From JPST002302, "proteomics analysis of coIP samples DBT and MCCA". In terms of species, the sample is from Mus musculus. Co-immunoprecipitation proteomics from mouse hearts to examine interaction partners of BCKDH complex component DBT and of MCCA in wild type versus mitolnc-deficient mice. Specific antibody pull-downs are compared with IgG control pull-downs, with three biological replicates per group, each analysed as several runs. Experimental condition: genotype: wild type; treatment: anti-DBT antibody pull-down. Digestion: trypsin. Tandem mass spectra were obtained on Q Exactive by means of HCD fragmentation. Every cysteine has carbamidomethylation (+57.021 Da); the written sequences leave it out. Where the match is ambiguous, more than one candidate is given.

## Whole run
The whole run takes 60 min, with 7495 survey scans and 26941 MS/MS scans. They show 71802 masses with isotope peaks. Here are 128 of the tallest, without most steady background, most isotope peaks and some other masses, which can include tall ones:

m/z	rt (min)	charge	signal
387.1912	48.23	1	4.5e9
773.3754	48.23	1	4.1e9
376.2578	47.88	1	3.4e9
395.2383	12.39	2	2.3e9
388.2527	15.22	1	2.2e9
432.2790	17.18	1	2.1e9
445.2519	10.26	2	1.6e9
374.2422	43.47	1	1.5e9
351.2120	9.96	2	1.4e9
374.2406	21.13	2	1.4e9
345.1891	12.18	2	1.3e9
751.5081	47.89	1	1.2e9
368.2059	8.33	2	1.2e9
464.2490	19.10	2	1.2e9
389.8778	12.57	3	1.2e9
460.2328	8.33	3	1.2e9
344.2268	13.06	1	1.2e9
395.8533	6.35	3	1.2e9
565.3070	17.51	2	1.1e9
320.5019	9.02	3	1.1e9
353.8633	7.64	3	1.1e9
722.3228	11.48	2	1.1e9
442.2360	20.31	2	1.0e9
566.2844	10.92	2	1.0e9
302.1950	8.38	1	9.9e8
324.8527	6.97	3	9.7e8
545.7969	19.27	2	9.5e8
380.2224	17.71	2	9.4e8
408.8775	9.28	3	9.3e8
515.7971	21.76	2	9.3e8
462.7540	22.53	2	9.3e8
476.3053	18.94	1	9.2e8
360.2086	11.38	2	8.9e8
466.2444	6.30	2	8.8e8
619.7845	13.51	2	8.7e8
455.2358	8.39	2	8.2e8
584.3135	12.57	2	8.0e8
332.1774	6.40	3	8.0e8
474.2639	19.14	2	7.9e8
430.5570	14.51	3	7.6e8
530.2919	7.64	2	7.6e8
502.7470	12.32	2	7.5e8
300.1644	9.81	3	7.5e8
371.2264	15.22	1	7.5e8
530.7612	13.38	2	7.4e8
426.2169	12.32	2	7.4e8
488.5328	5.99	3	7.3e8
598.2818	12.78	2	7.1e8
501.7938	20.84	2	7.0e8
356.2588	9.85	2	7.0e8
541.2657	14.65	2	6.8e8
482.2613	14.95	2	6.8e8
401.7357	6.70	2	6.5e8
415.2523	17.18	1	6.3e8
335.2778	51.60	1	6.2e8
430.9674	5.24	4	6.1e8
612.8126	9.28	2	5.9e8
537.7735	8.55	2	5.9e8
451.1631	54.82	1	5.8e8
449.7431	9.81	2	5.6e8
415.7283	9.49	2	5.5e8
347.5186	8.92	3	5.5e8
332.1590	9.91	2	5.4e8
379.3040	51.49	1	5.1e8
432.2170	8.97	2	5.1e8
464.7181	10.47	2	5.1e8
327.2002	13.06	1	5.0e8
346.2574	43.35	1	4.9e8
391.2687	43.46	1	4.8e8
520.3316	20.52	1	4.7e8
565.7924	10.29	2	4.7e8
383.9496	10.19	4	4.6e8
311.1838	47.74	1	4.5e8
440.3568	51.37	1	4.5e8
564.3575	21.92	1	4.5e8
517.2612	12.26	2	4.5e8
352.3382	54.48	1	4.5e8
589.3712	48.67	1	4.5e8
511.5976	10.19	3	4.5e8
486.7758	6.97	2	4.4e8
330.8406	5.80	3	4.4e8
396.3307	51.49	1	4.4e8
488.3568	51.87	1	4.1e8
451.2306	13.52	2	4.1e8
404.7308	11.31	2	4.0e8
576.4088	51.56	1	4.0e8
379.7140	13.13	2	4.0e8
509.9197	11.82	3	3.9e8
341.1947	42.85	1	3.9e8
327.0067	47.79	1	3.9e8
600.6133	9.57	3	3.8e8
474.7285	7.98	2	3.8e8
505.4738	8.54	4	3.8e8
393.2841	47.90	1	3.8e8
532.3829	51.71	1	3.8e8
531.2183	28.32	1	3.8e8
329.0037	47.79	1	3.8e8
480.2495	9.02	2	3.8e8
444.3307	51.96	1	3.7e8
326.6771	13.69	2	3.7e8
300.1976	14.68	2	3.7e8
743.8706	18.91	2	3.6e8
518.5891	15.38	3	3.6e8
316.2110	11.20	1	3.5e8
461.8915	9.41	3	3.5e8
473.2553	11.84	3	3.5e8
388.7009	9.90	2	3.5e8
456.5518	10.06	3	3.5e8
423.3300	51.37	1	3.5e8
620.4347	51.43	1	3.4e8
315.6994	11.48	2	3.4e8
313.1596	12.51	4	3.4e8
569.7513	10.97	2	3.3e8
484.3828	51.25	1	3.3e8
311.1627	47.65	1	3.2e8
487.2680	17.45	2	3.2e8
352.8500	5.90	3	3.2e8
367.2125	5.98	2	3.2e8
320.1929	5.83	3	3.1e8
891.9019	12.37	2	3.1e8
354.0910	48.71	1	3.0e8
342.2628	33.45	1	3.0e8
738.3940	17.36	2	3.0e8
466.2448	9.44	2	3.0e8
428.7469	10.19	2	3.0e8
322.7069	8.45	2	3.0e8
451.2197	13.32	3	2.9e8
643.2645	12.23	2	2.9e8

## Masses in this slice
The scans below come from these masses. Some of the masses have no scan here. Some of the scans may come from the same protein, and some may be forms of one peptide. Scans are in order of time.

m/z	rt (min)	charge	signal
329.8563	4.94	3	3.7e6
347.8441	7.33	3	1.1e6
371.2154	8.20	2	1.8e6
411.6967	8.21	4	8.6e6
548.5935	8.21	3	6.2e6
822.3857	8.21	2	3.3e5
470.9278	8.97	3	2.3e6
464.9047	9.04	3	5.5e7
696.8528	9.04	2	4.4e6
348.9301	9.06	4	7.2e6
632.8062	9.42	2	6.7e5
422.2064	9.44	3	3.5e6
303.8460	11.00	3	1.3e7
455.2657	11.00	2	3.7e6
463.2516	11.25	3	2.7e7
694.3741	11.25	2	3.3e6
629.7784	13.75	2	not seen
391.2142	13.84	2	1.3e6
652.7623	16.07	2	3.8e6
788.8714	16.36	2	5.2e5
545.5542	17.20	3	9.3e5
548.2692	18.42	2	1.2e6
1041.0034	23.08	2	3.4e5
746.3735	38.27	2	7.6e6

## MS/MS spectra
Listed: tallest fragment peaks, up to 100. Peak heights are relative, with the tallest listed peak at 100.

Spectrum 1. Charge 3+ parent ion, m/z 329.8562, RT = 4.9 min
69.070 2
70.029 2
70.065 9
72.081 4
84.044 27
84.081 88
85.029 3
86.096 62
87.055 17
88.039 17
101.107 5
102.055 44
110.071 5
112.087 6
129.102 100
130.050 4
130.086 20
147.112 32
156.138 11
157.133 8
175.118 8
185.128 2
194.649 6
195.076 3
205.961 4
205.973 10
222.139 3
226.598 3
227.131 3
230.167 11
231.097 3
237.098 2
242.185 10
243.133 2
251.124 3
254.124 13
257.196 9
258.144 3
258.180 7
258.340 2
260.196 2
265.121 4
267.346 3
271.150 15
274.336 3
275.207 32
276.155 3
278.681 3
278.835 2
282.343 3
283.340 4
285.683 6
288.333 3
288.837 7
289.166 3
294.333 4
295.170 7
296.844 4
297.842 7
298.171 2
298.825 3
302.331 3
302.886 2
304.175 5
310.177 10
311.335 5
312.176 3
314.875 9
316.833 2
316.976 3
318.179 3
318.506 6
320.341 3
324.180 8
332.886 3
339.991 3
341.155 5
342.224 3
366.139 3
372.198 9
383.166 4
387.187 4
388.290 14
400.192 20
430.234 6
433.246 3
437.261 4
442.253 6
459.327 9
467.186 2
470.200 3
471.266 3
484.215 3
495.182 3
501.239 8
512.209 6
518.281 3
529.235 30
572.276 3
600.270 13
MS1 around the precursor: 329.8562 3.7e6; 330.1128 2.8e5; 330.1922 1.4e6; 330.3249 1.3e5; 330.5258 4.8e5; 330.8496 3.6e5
Interpretation: RQ[Deamidated]NEIAKK
Probability: 60%
Other possibilities: RQN[Deamidated]EIAKK (20%); RQ[Deamidated]NEAIKK (10%)
Source protein: Structural maintenance of chromosomes protein 1A (Smc1a, Q9CU62), if the peptide is right
Marked peaks, assuming the first: 147.112 -> y1 | 275.207 -> y2 | 459.327 -> y4 | 230.167 -> y4^2 | 400.192 -> b3 | 529.235 -> b4 | 265.121 -> b4^2 | 129.102 -> y1-18 | 130.086 -> y1-17 | 257.196 -> y2-18 | 258.180 -> y2-17 | 285.683 -> y5-18^2 | 383.166 -> b3-17 | 512.209 -> b4-17 | 372.198 -> a3 | 501.239 -> a4 | 324.180 -> parent-17^3 | 84.044 -> imm E-18 | 84.081 -> imm K-17 | 86.096 -> imm L/I | 87.055 -> imm N | 101.107 -> imm K | 102.055 -> imm E | 112.087 -> imm R-17

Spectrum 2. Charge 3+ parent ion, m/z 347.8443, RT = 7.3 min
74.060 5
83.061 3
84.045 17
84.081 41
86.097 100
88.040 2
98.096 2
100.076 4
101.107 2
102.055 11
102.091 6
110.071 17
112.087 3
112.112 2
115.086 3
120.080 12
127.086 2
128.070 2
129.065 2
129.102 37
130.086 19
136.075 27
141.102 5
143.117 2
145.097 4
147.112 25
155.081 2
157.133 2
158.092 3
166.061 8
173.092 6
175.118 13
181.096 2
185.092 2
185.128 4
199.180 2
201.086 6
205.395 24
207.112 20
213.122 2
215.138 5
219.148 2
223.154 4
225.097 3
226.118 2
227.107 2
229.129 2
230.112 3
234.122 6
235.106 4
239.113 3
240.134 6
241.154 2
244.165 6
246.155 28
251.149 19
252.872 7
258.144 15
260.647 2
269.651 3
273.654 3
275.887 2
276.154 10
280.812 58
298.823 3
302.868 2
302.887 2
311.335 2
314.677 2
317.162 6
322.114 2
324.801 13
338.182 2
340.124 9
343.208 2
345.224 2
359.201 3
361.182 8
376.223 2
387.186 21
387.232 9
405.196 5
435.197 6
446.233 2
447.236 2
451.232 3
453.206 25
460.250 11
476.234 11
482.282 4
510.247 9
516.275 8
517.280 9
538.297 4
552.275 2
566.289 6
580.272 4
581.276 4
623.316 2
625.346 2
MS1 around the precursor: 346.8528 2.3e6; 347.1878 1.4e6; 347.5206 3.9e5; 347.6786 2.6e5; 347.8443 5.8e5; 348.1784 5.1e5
Interpretation: IHSDLAEEK
Probability: 99%
Source protein: Desmoglein-2 (Dsg2, O55111)
Marked peaks: 147.112 -> y1 | 74.060 -> y1^2 | 276.154 -> y2 | 405.196 -> y3 | 476.234 -> y4 | 251.149 -> b2 | 338.182 -> b3 | 453.206 -> b4 | 227.107 -> b4^2 | 566.289 -> b5 | 129.102 -> y1-18 | 130.086 -> y1-17 | 258.144 -> y2-18 | 387.186 -> y3-18 | 435.197 -> b4-18 | 223.154 -> a2 | 538.297 -> a5 | 322.114 -> HSD-18 internal | 340.124 -> HSD internal | 84.045 -> imm E-18 | 84.081 -> imm K-17 | 86.097 -> imm L/I | 88.040 -> imm D | 101.107 -> imm K | 102.055 -> imm E | 110.071 -> imm H

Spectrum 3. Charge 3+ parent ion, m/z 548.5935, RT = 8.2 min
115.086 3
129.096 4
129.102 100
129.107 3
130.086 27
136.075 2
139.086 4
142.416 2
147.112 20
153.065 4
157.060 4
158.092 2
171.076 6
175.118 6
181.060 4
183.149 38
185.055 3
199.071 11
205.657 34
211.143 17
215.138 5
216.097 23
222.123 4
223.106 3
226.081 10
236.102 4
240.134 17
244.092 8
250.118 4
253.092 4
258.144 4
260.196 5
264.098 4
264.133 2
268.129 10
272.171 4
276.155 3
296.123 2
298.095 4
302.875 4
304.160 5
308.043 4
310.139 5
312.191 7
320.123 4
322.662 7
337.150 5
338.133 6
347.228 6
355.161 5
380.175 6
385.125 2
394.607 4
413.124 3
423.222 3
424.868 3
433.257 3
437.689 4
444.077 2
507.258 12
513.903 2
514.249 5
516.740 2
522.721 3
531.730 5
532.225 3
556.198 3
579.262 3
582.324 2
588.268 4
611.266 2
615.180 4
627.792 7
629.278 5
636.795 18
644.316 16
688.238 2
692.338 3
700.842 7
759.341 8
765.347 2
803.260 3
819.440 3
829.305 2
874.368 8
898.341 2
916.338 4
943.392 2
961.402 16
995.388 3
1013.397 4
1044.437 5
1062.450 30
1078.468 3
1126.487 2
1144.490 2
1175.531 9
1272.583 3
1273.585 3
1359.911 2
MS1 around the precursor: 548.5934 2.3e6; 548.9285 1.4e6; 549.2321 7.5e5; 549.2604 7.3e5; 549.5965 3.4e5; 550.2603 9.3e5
Interpretation: NEKPLTSDDHCSLK
Probability: 99%
Source protein: Myomesin-1 (Myom1, Q62234)
Marked peaks: 147.112 -> y1 | 260.196 -> y2 | 347.228 -> y3 | 507.258 -> y4 | 644.316 -> y5 | 322.662 -> y5^2 | 759.341 -> y6 | 380.175 -> y6^2 | 874.368 -> y7 | 437.689 -> y7^2 | 961.402 -> y8 | 1062.450 -> y9 | 531.730 -> y9^2 | 1175.531 -> y10 | 588.268 -> y10^2 | 1272.583 -> y11 | 636.795 -> y11^2 | 424.868 -> y11^3 | 700.842 -> y12^2 | 244.092 -> b2 | 582.324 -> b5 | 129.102 -> y1-18 | 130.086 -> y1-17 | 943.392 -> y8-18 | 1044.437 -> y9-18 | 522.721 -> y9-18^2 | 579.262 -> y10-18^2 | 627.792 -> y11-18^2 | 226.081 -> b2-18 | 355.161 -> b3-17 | 216.097 -> a2 | 312.191 -> PLT internal | 385.125 -> HCS internal | 413.124 -> DHC internal | 514.249 -> PLTSD internal | 629.278 -> PLTSDD internal | 1273.585 -> y11 13C

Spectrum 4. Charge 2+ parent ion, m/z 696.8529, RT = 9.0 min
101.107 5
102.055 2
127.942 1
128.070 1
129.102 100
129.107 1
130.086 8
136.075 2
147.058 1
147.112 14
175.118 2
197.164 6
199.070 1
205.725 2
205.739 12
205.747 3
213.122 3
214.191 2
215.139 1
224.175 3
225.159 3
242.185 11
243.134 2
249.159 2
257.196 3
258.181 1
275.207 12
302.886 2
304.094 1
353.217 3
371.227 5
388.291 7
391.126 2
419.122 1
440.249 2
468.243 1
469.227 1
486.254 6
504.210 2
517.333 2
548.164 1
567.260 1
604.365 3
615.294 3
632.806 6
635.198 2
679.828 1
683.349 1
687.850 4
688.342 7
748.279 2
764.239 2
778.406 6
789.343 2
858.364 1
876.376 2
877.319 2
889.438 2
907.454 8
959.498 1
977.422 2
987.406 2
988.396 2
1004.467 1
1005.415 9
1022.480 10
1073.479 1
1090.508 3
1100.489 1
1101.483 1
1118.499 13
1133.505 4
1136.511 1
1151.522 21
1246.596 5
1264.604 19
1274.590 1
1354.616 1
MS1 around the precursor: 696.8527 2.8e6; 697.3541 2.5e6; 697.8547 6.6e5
Interpretation: KLEDECTELKK
Probability: 99%
Source protein: Myosin-7B (Myh7b, A2AQP0)
Marked peaks: 147.112 -> y1 | 275.207 -> y2 | 388.291 -> y3 | 517.333 -> y4 | 778.406 -> y6 | 907.454 -> y7 | 1022.480 -> y8 | 1151.522 -> y9 | 1264.604 -> y10 | 632.806 -> y10^2 | 242.185 -> b2 | 371.227 -> b3 | 486.254 -> b4 | 615.294 -> b5 | 876.376 -> b7 | 1005.415 -> b8 | 1118.499 -> b9 | 1246.596 -> b10 | 129.102 -> y1-18 | 130.086 -> y1-17 | 257.196 -> y2-18 | 258.181 -> y2-17 | 889.438 -> y7-18 | 1004.467 -> y8-18 | 1133.505 -> y9-18 | 567.260 -> y9-18^2 | 224.175 -> b2-18 | 225.159 -> b2-17 | 353.217 -> b3-18 | 468.243 -> b4-18 | 469.227 -> b4-17 | 858.364 -> b7-18 | 987.406 -> b8-18 | 988.396 -> b8-17 | 1100.489 -> b9-18 | 101.107 -> a1 | 214.191 -> a2 | 977.422 -> a8 | 1090.508 -> a9 | 687.850 -> parent-18^2 | 688.342 -> parent-17^2 | 215.139 -> LE-28 internal | 243.134 -> LE internal | 391.126 -> ECT internal | 504.210 -> CTEL internal | 102.055 -> imm E | 1101.483 -> b9-18 13C

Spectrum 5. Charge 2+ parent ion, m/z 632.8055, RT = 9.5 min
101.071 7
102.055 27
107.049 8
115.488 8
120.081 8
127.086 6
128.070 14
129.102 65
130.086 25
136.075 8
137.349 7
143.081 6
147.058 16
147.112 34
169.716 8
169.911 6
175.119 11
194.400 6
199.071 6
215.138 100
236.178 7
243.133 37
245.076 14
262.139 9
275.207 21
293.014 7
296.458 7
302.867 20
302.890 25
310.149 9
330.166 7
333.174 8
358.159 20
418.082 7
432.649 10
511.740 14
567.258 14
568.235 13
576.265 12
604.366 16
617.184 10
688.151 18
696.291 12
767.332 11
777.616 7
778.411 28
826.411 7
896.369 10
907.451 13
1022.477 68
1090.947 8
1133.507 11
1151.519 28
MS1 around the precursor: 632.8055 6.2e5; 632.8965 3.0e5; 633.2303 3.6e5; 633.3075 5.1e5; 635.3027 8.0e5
Against scan 4, the neutral mass is about 128.09 Da lighter. Recurring here: that scan's y1, y2, y6, y7, y8 and y9. Shifted by that mass: scan 4's b3 to 243.133 (b2 here), b4 to 358.159 (b3 here).
Interpretation: LEDECTELKK
Probability: 99%
Source protein: Myosin-7B (Myh7b, A2AQP0)
Marked peaks: 147.112 -> y1 | 275.207 -> y2 | 778.411 -> y6 | 907.451 -> y7 | 1022.477 -> y8 | 511.740 -> y8^2 | 1151.519 -> y9 | 576.265 -> y9^2 | 243.133 -> b2 | 358.159 -> b3 | 129.102 -> y1-18 | 130.086 -> y1-17 | 1133.507 -> y9-18 | 567.258 -> y9-18^2 | 215.138 -> a2 | 330.166 -> a3 | 245.076 -> ED internal | 102.055 -> imm E

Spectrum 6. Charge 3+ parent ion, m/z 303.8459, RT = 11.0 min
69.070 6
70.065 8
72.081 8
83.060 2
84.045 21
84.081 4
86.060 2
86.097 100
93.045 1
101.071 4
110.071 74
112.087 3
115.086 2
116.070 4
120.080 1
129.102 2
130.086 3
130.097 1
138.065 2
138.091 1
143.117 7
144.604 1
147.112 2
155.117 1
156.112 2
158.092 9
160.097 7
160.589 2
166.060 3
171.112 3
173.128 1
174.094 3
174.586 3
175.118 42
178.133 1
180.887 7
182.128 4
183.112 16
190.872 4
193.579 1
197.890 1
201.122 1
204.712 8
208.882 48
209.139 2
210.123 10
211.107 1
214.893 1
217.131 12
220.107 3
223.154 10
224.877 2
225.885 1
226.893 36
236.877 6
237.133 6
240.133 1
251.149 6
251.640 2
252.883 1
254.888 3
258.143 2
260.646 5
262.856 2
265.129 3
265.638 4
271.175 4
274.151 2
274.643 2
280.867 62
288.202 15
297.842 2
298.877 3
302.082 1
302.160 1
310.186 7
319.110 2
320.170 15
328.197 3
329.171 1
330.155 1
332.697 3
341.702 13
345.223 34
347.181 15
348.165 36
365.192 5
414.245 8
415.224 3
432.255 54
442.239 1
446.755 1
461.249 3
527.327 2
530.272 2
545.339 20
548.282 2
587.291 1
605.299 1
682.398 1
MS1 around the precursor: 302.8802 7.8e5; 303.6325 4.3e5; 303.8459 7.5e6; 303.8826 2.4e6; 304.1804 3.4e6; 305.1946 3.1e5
Interpretation: QVHISGIR
Probability: 99%
Source protein: Myomesin-1 (Myom1, Q62234)
Marked peaks: 175.118 -> y1 | 288.202 -> y2 | 144.604 -> y2^2 | 345.223 -> y3 | 432.255 -> y4 | 545.339 -> y5 | 682.398 -> y6 | 341.702 -> y6^2 | 365.192 -> b3 | 158.092 -> y1-17 | 271.175 -> y2-17 | 328.197 -> y3-17 | 414.245 -> y4-18 | 415.224 -> y4-17 | 527.327 -> y5-18 | 332.697 -> y6-18^2 | 210.123 -> b2-18 | 211.107 -> b2-17 | 347.181 -> b3-18 | 348.165 -> b3-17 | 174.094 -> b3-18^2 | 174.586 -> b3-17^2 | 461.249 -> b4-17 | 548.282 -> b5-17 | 274.151 -> b5-18^2 | 274.643 -> b5-17^2 | 605.299 -> b6-17 | 101.071 -> a1 | 297.842 -> parent-18^3 | 143.117 -> GI-28 internal | 171.112 -> GI internal | 173.128 -> IS-28 internal | 183.112 -> IS-18 internal | 201.122 -> IS internal | 209.139 -> VH-28 internal | 223.154 -> HI-28 internal | 237.133 -> VH internal | 240.133 -> ISG-18 internal | 251.149 -> HI internal | 258.143 -> ISG internal | 72.081 -> imm V | 84.045 -> imm Q-17 | 86.097 -> imm L/I | 110.071 -> imm H | 112.087 -> imm R-17

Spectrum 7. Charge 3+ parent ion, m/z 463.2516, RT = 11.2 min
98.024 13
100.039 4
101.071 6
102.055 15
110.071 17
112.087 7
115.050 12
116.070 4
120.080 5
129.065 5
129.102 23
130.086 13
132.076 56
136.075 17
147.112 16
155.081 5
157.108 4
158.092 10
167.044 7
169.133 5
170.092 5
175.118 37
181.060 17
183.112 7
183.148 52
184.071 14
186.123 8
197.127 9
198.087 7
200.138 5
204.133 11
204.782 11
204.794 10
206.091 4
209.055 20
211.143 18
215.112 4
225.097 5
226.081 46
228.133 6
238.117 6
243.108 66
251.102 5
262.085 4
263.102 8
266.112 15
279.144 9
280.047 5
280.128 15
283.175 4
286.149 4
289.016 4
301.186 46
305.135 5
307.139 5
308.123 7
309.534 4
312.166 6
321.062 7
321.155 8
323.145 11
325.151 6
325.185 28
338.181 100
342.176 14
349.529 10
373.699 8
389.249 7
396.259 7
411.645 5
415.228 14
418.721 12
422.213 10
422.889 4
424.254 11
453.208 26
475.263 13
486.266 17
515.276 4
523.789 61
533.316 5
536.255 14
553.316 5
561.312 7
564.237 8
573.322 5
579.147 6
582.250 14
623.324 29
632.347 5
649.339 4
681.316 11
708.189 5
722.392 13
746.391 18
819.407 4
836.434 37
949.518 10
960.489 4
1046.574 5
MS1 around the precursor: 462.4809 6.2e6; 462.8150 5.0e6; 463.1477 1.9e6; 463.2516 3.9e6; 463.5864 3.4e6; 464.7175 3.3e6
Interpretation: NQVPINVHANPGK
Probability: 99%
Source protein: Myomesin-1 (Myom1, Q62234)
Marked peaks: 147.112 -> y1 | 204.133 -> y2 | 301.186 -> y3 | 415.228 -> y4 | 486.266 -> y5 | 623.324 -> y6 | 312.166 -> y6^2 | 722.392 -> y7 | 836.434 -> y8 | 418.721 -> y8^2 | 949.518 -> y9 | 475.263 -> y9^2 | 1046.574 -> y10 | 523.789 -> y10^2 | 349.529 -> y10^3 | 573.322 -> y11^2 | 243.108 -> b2 | 342.176 -> b3 | 129.102 -> y1-18 | 130.086 -> y1-17 | 186.123 -> y2-18 | 283.175 -> y3-18 | 819.407 -> y8-17 | 515.276 -> y10-17^2 | 225.097 -> b2-18 | 226.081 -> b2-17 | 325.151 -> b3-17 | 215.112 -> a2 | 323.145 -> HAN internal | 325.185 -> QVP internal | 422.213 -> NVHA internal | 424.254 -> VPIN internal | 561.312 -> PINVH internal | 632.347 -> PINVHA internal | 101.071 -> imm Q | 110.071 -> imm H

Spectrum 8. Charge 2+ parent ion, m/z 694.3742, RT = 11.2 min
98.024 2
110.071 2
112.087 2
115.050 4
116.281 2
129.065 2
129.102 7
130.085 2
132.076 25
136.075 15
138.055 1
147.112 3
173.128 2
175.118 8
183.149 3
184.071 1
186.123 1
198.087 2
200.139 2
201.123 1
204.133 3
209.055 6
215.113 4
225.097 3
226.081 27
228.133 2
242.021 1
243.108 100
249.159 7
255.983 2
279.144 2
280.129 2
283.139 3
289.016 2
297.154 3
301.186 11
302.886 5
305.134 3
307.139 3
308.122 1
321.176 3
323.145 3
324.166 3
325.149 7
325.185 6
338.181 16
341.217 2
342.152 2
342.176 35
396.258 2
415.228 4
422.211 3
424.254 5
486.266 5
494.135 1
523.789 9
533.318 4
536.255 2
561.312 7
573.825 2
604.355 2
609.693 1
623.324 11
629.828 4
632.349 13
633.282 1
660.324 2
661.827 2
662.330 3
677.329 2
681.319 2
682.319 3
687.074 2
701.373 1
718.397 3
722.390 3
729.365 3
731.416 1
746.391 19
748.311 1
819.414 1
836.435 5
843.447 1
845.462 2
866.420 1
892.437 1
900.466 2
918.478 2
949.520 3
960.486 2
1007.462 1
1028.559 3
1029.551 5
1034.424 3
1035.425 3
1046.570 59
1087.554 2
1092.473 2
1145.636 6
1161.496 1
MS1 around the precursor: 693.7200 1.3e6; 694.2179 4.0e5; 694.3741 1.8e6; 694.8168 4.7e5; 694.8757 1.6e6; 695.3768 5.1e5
The same neutral mass as scan 7, at another charge and at about the same time. Recurring here: that scan's y4, y5, y6, y7, y8, y9, y10 and y10^2.
Interpretation: NQVPINVHANPGK
Probability: 99%
Source protein: Myomesin-1 (Myom1, Q62234)
Marked peaks: 147.112 -> y1 | 204.133 -> y2 | 301.186 -> y3 | 415.228 -> y4 | 486.266 -> y5 | 623.324 -> y6 | 722.390 -> y7 | 836.435 -> y8 | 949.520 -> y9 | 1046.570 -> y10 | 523.789 -> y10^2 | 1145.636 -> y11 | 243.108 -> b2 | 342.176 -> b3 | 1087.554 -> b10 | 129.102 -> y1-18 | 130.085 -> y1-17 | 186.123 -> y2-18 | 819.414 -> y8-17 | 1029.551 -> y10-17 | 225.097 -> b2-18 | 226.081 -> b2-17 | 324.166 -> b3-18 | 325.149 -> b3-17 | 215.113 -> a2 | 200.139 -> QV-28 internal | 228.133 -> QV internal | 283.139 -> ANP internal | 323.145 -> HAN internal | 325.185 -> QVP internal | 422.211 -> NVHA internal | 424.254 -> VPIN internal | 561.312 -> PINVH internal | 632.349 -> PINVHA internal | 110.071 -> imm H

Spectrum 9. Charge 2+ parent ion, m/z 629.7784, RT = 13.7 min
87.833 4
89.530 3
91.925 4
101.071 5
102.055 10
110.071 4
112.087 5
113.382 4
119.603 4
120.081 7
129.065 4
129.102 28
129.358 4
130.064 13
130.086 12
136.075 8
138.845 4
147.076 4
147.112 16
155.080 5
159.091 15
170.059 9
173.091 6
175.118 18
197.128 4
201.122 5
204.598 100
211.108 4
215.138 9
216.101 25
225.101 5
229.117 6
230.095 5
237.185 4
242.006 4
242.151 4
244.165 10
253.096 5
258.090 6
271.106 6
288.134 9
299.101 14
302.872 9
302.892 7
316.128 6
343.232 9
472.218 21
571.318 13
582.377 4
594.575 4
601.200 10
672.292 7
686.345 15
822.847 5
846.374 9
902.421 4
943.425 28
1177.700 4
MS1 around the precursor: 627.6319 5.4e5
Interpretation: WEPCN[Deamidated]NNPVK
Probability: 95%
Source protein: Myomesin-1 (Myom1, Q62234)
Marked peaks: 147.112 -> y1 | 343.232 -> y3 | 571.318 -> y5 | 686.345 -> y6 | 846.374 -> y7 | 943.425 -> y8 | 472.218 -> y8^2 | 316.128 -> b2 | 129.102 -> y1-18 | 130.086 -> y1-17 | 288.134 -> a2 | 601.200 -> PCN[Deamidated]NN internal | 102.055 -> imm E | 159.091 -> imm W

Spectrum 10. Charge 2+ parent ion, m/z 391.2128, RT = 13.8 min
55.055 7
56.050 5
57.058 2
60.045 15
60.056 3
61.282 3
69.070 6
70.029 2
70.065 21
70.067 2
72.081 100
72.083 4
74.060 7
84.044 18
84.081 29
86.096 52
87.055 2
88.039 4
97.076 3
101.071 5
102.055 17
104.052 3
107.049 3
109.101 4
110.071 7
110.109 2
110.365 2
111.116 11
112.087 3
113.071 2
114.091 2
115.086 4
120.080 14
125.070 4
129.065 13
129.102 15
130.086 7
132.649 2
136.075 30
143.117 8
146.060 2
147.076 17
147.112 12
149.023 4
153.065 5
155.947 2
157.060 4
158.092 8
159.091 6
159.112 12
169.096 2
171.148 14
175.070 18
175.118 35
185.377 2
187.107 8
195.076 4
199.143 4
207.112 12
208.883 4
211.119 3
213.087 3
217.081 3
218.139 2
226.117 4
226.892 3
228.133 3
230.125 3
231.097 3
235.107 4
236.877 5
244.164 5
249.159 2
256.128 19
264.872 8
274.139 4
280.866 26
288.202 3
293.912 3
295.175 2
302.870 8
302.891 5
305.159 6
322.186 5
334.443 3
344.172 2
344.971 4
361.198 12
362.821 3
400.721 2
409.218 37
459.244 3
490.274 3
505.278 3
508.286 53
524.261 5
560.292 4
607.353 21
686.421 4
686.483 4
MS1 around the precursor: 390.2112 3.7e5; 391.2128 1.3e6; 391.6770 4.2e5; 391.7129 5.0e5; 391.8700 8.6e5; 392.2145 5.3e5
Interpretation: SSVVSFR
Probability: 98%
Source protein: Desmoglein-2 (Dsg2, O55111)
Marked peaks: 175.118 -> y1 | 322.186 -> y2 | 409.218 -> y3 | 508.286 -> y4 | 607.353 -> y5 | 175.070 -> b2 | 274.139 -> b3 | 158.092 -> y1-17 | 305.159 -> y2-17 | 490.274 -> y4-18 | 295.175 -> y5-18^2 | 157.060 -> b2-18 | 256.128 -> b3-18 | 60.045 -> a1 | 147.076 -> a2 | 72.081 -> imm V | 112.087 -> imm R-17 | 120.080 -> imm F

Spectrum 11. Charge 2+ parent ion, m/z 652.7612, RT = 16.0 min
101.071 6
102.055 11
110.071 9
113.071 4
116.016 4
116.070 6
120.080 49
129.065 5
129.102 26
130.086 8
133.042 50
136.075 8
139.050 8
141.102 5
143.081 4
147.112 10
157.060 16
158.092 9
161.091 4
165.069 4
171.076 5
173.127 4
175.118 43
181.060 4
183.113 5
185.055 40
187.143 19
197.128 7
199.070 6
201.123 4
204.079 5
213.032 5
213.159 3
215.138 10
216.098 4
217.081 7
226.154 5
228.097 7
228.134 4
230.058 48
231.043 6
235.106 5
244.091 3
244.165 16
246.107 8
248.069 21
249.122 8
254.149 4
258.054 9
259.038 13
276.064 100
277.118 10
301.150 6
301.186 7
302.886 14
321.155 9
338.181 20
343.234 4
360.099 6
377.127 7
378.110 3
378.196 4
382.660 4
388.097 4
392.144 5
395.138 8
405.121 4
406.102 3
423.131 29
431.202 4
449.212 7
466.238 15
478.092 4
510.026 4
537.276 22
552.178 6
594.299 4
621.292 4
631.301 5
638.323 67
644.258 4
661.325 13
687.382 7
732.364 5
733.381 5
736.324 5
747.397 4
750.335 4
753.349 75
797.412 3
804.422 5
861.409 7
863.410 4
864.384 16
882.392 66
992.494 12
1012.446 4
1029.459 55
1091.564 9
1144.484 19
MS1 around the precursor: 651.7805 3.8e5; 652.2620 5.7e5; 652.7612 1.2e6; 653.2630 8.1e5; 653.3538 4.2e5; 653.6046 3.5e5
Interpretation: CDFEDTAQYR
Probability: 99%
Source protein: Myomesin-1 (Myom1, Q62234)
Marked peaks: 175.118 -> y1 | 338.181 -> y2 | 466.238 -> y3 | 537.276 -> y4 | 638.323 -> y5 | 753.349 -> y6 | 882.392 -> y7 | 1029.459 -> y8 | 1144.484 -> y9 | 276.064 -> b2 | 423.131 -> b3 | 552.178 -> b4 | 158.092 -> y1-17 | 321.155 -> y2-17 | 449.212 -> y3-17 | 621.292 -> y5-17 | 736.324 -> y6-17 | 864.384 -> y7-18 | 258.054 -> b2-18 | 405.121 -> b3-18 | 133.042 -> a1 | 248.069 -> a2 | 395.138 -> a3 | 199.070 -> DT-18 internal | 217.081 -> DT internal | 249.122 -> FE-28 internal | 277.118 -> FE internal | 301.150 -> TAQ internal | 392.144 -> DFE internal | 101.071 -> imm Q | 102.055 -> imm E | 120.080 -> imm F | 136.075 -> imm Y
Further peaks fit a co-eluting peptide: TIVSTAQISETR [z=2] - 215.138 -> b2 | 733.381 -> y6 | 804.422 -> y7 | 992.494 -> y9 | 1091.564 -> y10

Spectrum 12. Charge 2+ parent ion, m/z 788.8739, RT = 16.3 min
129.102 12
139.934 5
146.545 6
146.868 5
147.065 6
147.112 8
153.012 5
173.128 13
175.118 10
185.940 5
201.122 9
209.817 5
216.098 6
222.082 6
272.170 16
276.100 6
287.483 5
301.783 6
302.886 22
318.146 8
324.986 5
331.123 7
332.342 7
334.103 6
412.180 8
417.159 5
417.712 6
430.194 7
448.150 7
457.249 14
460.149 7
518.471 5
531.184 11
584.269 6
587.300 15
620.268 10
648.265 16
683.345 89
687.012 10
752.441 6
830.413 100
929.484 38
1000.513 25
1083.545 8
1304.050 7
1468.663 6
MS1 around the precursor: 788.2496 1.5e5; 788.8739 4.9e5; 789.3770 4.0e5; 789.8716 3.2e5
Interpretation: VTGGDM[Oxidation]AVFPEGQPR
Probability: 99%
Source protein: Papilin (Papln, Q9EPX2)
Marked peaks: 175.118 -> y1 | 272.170 -> y2 | 457.249 -> y4 | 683.345 -> y6 | 830.413 -> y7 | 929.484 -> y8 | 1000.513 -> y9 | 201.122 -> b2 | 430.194 -> b5 | 648.265 -> b7 | 412.180 -> b5-18 | 584.269 -> b7-64 | 173.128 -> a2 | 620.268 -> a7 | 216.098 -> TGG internal | 318.146 -> M[Oxidation]AV internal | 331.123 -> TGGD internal | 334.103 -> DM[Oxidation]A internal

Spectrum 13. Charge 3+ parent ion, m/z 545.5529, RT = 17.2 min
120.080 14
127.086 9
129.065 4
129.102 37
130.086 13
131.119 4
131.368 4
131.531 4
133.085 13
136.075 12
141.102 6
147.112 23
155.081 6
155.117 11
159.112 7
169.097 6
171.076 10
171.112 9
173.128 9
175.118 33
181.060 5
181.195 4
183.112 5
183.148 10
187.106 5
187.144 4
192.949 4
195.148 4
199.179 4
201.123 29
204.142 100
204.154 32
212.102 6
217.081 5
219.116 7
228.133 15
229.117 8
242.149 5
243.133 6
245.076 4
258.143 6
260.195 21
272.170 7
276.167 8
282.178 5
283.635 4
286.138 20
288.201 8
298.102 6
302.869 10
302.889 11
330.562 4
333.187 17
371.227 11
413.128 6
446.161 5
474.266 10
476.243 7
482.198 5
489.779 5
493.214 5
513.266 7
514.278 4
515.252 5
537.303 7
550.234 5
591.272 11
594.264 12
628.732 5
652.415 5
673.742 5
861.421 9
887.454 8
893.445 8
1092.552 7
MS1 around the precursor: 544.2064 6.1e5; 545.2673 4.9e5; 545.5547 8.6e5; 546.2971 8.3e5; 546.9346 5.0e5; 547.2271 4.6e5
Interpretation: none found

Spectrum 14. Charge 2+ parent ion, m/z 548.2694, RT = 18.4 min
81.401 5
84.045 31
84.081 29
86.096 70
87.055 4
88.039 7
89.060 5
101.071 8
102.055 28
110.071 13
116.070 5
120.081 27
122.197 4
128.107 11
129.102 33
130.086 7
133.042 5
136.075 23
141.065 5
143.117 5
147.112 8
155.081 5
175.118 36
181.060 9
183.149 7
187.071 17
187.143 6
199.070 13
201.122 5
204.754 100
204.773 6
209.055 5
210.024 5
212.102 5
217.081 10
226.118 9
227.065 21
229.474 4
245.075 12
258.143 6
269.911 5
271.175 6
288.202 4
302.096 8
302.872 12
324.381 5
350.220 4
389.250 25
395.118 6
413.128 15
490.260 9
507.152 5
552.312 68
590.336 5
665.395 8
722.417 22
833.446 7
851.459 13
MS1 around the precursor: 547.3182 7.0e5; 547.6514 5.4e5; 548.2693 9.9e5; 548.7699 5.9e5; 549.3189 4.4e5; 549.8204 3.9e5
Interpretation: EDEGLYTIR
Probability: 99%
Source protein: Myomesin-1 (Myom1, Q62234)
Marked peaks: 175.118 -> y1 | 288.202 -> y2 | 389.250 -> y3 | 552.312 -> y4 | 665.395 -> y5 | 722.417 -> y6 | 851.459 -> y7 | 245.075 -> b2 | 271.175 -> y2-17 | 833.446 -> y7-18 | 227.065 -> b2-18 | 413.128 -> b4-18 | 102.055 -> a1 | 217.081 -> a2 | 187.071 -> EG internal | 302.096 -> DEG internal | 84.045 -> imm E-18 | 86.096 -> imm L/I | 88.039 -> imm D | 136.075 -> imm Y

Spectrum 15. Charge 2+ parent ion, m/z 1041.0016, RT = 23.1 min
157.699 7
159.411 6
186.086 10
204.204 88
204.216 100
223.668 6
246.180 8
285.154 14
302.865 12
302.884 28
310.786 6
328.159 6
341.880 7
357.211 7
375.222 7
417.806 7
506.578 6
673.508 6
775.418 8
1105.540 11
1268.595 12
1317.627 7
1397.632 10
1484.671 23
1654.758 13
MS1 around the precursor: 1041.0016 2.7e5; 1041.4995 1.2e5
Interpretation: AVNAAGLSEYSQDSEAIEVK
Probability: 90%
Source protein: Myomesin-1 (Myom1, Q62234)
Marked peaks: 246.180 -> y2 | 375.222 -> y3 | 775.418 -> y7 | 1105.540 -> y10 | 1268.595 -> y11 | 1397.632 -> y12 | 1484.671 -> y13 | 1654.758 -> y15 | 285.154 -> b3 | 357.211 -> y3-18

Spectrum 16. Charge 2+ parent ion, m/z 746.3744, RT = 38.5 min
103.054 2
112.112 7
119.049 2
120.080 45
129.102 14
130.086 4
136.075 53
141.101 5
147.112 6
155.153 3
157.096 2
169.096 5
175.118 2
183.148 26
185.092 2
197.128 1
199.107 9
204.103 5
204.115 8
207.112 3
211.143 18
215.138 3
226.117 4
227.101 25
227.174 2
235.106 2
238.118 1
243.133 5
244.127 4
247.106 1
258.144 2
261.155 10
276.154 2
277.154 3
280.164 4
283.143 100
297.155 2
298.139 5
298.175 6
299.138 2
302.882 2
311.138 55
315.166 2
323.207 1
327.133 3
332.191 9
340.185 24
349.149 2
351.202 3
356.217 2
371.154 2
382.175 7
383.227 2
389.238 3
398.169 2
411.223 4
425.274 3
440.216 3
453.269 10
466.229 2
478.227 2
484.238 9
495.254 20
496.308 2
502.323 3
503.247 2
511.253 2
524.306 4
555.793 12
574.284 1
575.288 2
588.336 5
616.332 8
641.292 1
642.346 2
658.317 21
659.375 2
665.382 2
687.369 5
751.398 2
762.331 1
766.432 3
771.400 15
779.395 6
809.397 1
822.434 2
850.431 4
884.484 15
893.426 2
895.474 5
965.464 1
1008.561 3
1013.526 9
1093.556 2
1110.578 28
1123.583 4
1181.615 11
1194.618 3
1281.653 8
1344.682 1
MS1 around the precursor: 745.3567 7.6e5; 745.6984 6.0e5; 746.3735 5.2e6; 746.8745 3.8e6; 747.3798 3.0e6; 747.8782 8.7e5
Interpretation: not identified

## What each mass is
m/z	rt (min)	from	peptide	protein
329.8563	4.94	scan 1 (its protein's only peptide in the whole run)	RQ[Deamidated]NEIAKK (uncertain)	Smc1a, if the peptide is right (rests on one peptide)
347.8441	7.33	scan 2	IHSDLAEEK	Dsg2
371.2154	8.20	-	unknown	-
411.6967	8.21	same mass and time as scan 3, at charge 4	NEKPLTSDDHCSLK	Myom1
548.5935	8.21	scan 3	NEKPLTSDDHCSLK	Myom1
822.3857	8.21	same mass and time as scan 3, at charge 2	NEKPLTSDDHCSLK	Myom1
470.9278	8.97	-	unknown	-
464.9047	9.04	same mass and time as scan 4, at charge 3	KLEDECTELKK	Myh7b
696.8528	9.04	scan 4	KLEDECTELKK	Myh7b
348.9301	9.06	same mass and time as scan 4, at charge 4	KLEDECTELKK	Myh7b
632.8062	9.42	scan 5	LEDECTELKK	Myh7b
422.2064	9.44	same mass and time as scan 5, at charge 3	LEDECTELKK	Myh7b
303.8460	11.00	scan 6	QVHISGIR	Myom1
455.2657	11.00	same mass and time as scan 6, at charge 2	QVHISGIR	Myom1
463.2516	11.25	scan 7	NQVPINVHANPGK	Myom1
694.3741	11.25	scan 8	NQVPINVHANPGK	Myom1
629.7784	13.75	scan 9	WEPCN[Deamidated]NNPVK	Myom1
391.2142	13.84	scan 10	SSVVSFR	Dsg2
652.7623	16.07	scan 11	CDFEDTAQYR	Myom1
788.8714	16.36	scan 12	VTGGDM[Oxidation]AVFPEGQPR	Papln
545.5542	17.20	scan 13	unknown	-
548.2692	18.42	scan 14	EDEGLYTIR	Myom1
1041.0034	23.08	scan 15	AVNAAGLSEYSQDSEAIEVK	Myom1
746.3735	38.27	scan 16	unknown	-

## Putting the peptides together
- Scans 2 and 10: 2 peptides of Desmoglein-2 (Dsg2, O55111). These scans cover residues 78-86 and 395-401 of its 1122 residues.
- Scans 3, 6, 7, 8, 9, 11, 14 and 15: 7 peptides of Myomesin-1 (Myom1, Q62234). These scans cover residues 156-163, 294-306, 323-332, 455-463, 763-772, 793-812 and 1591-1604 of its 1667 residues.
- Scans 4 and 5: 2 peptides of Myosin-7B (Myh7b, A2AQP0). These scans cover residues 949-959 of its 1941 residues.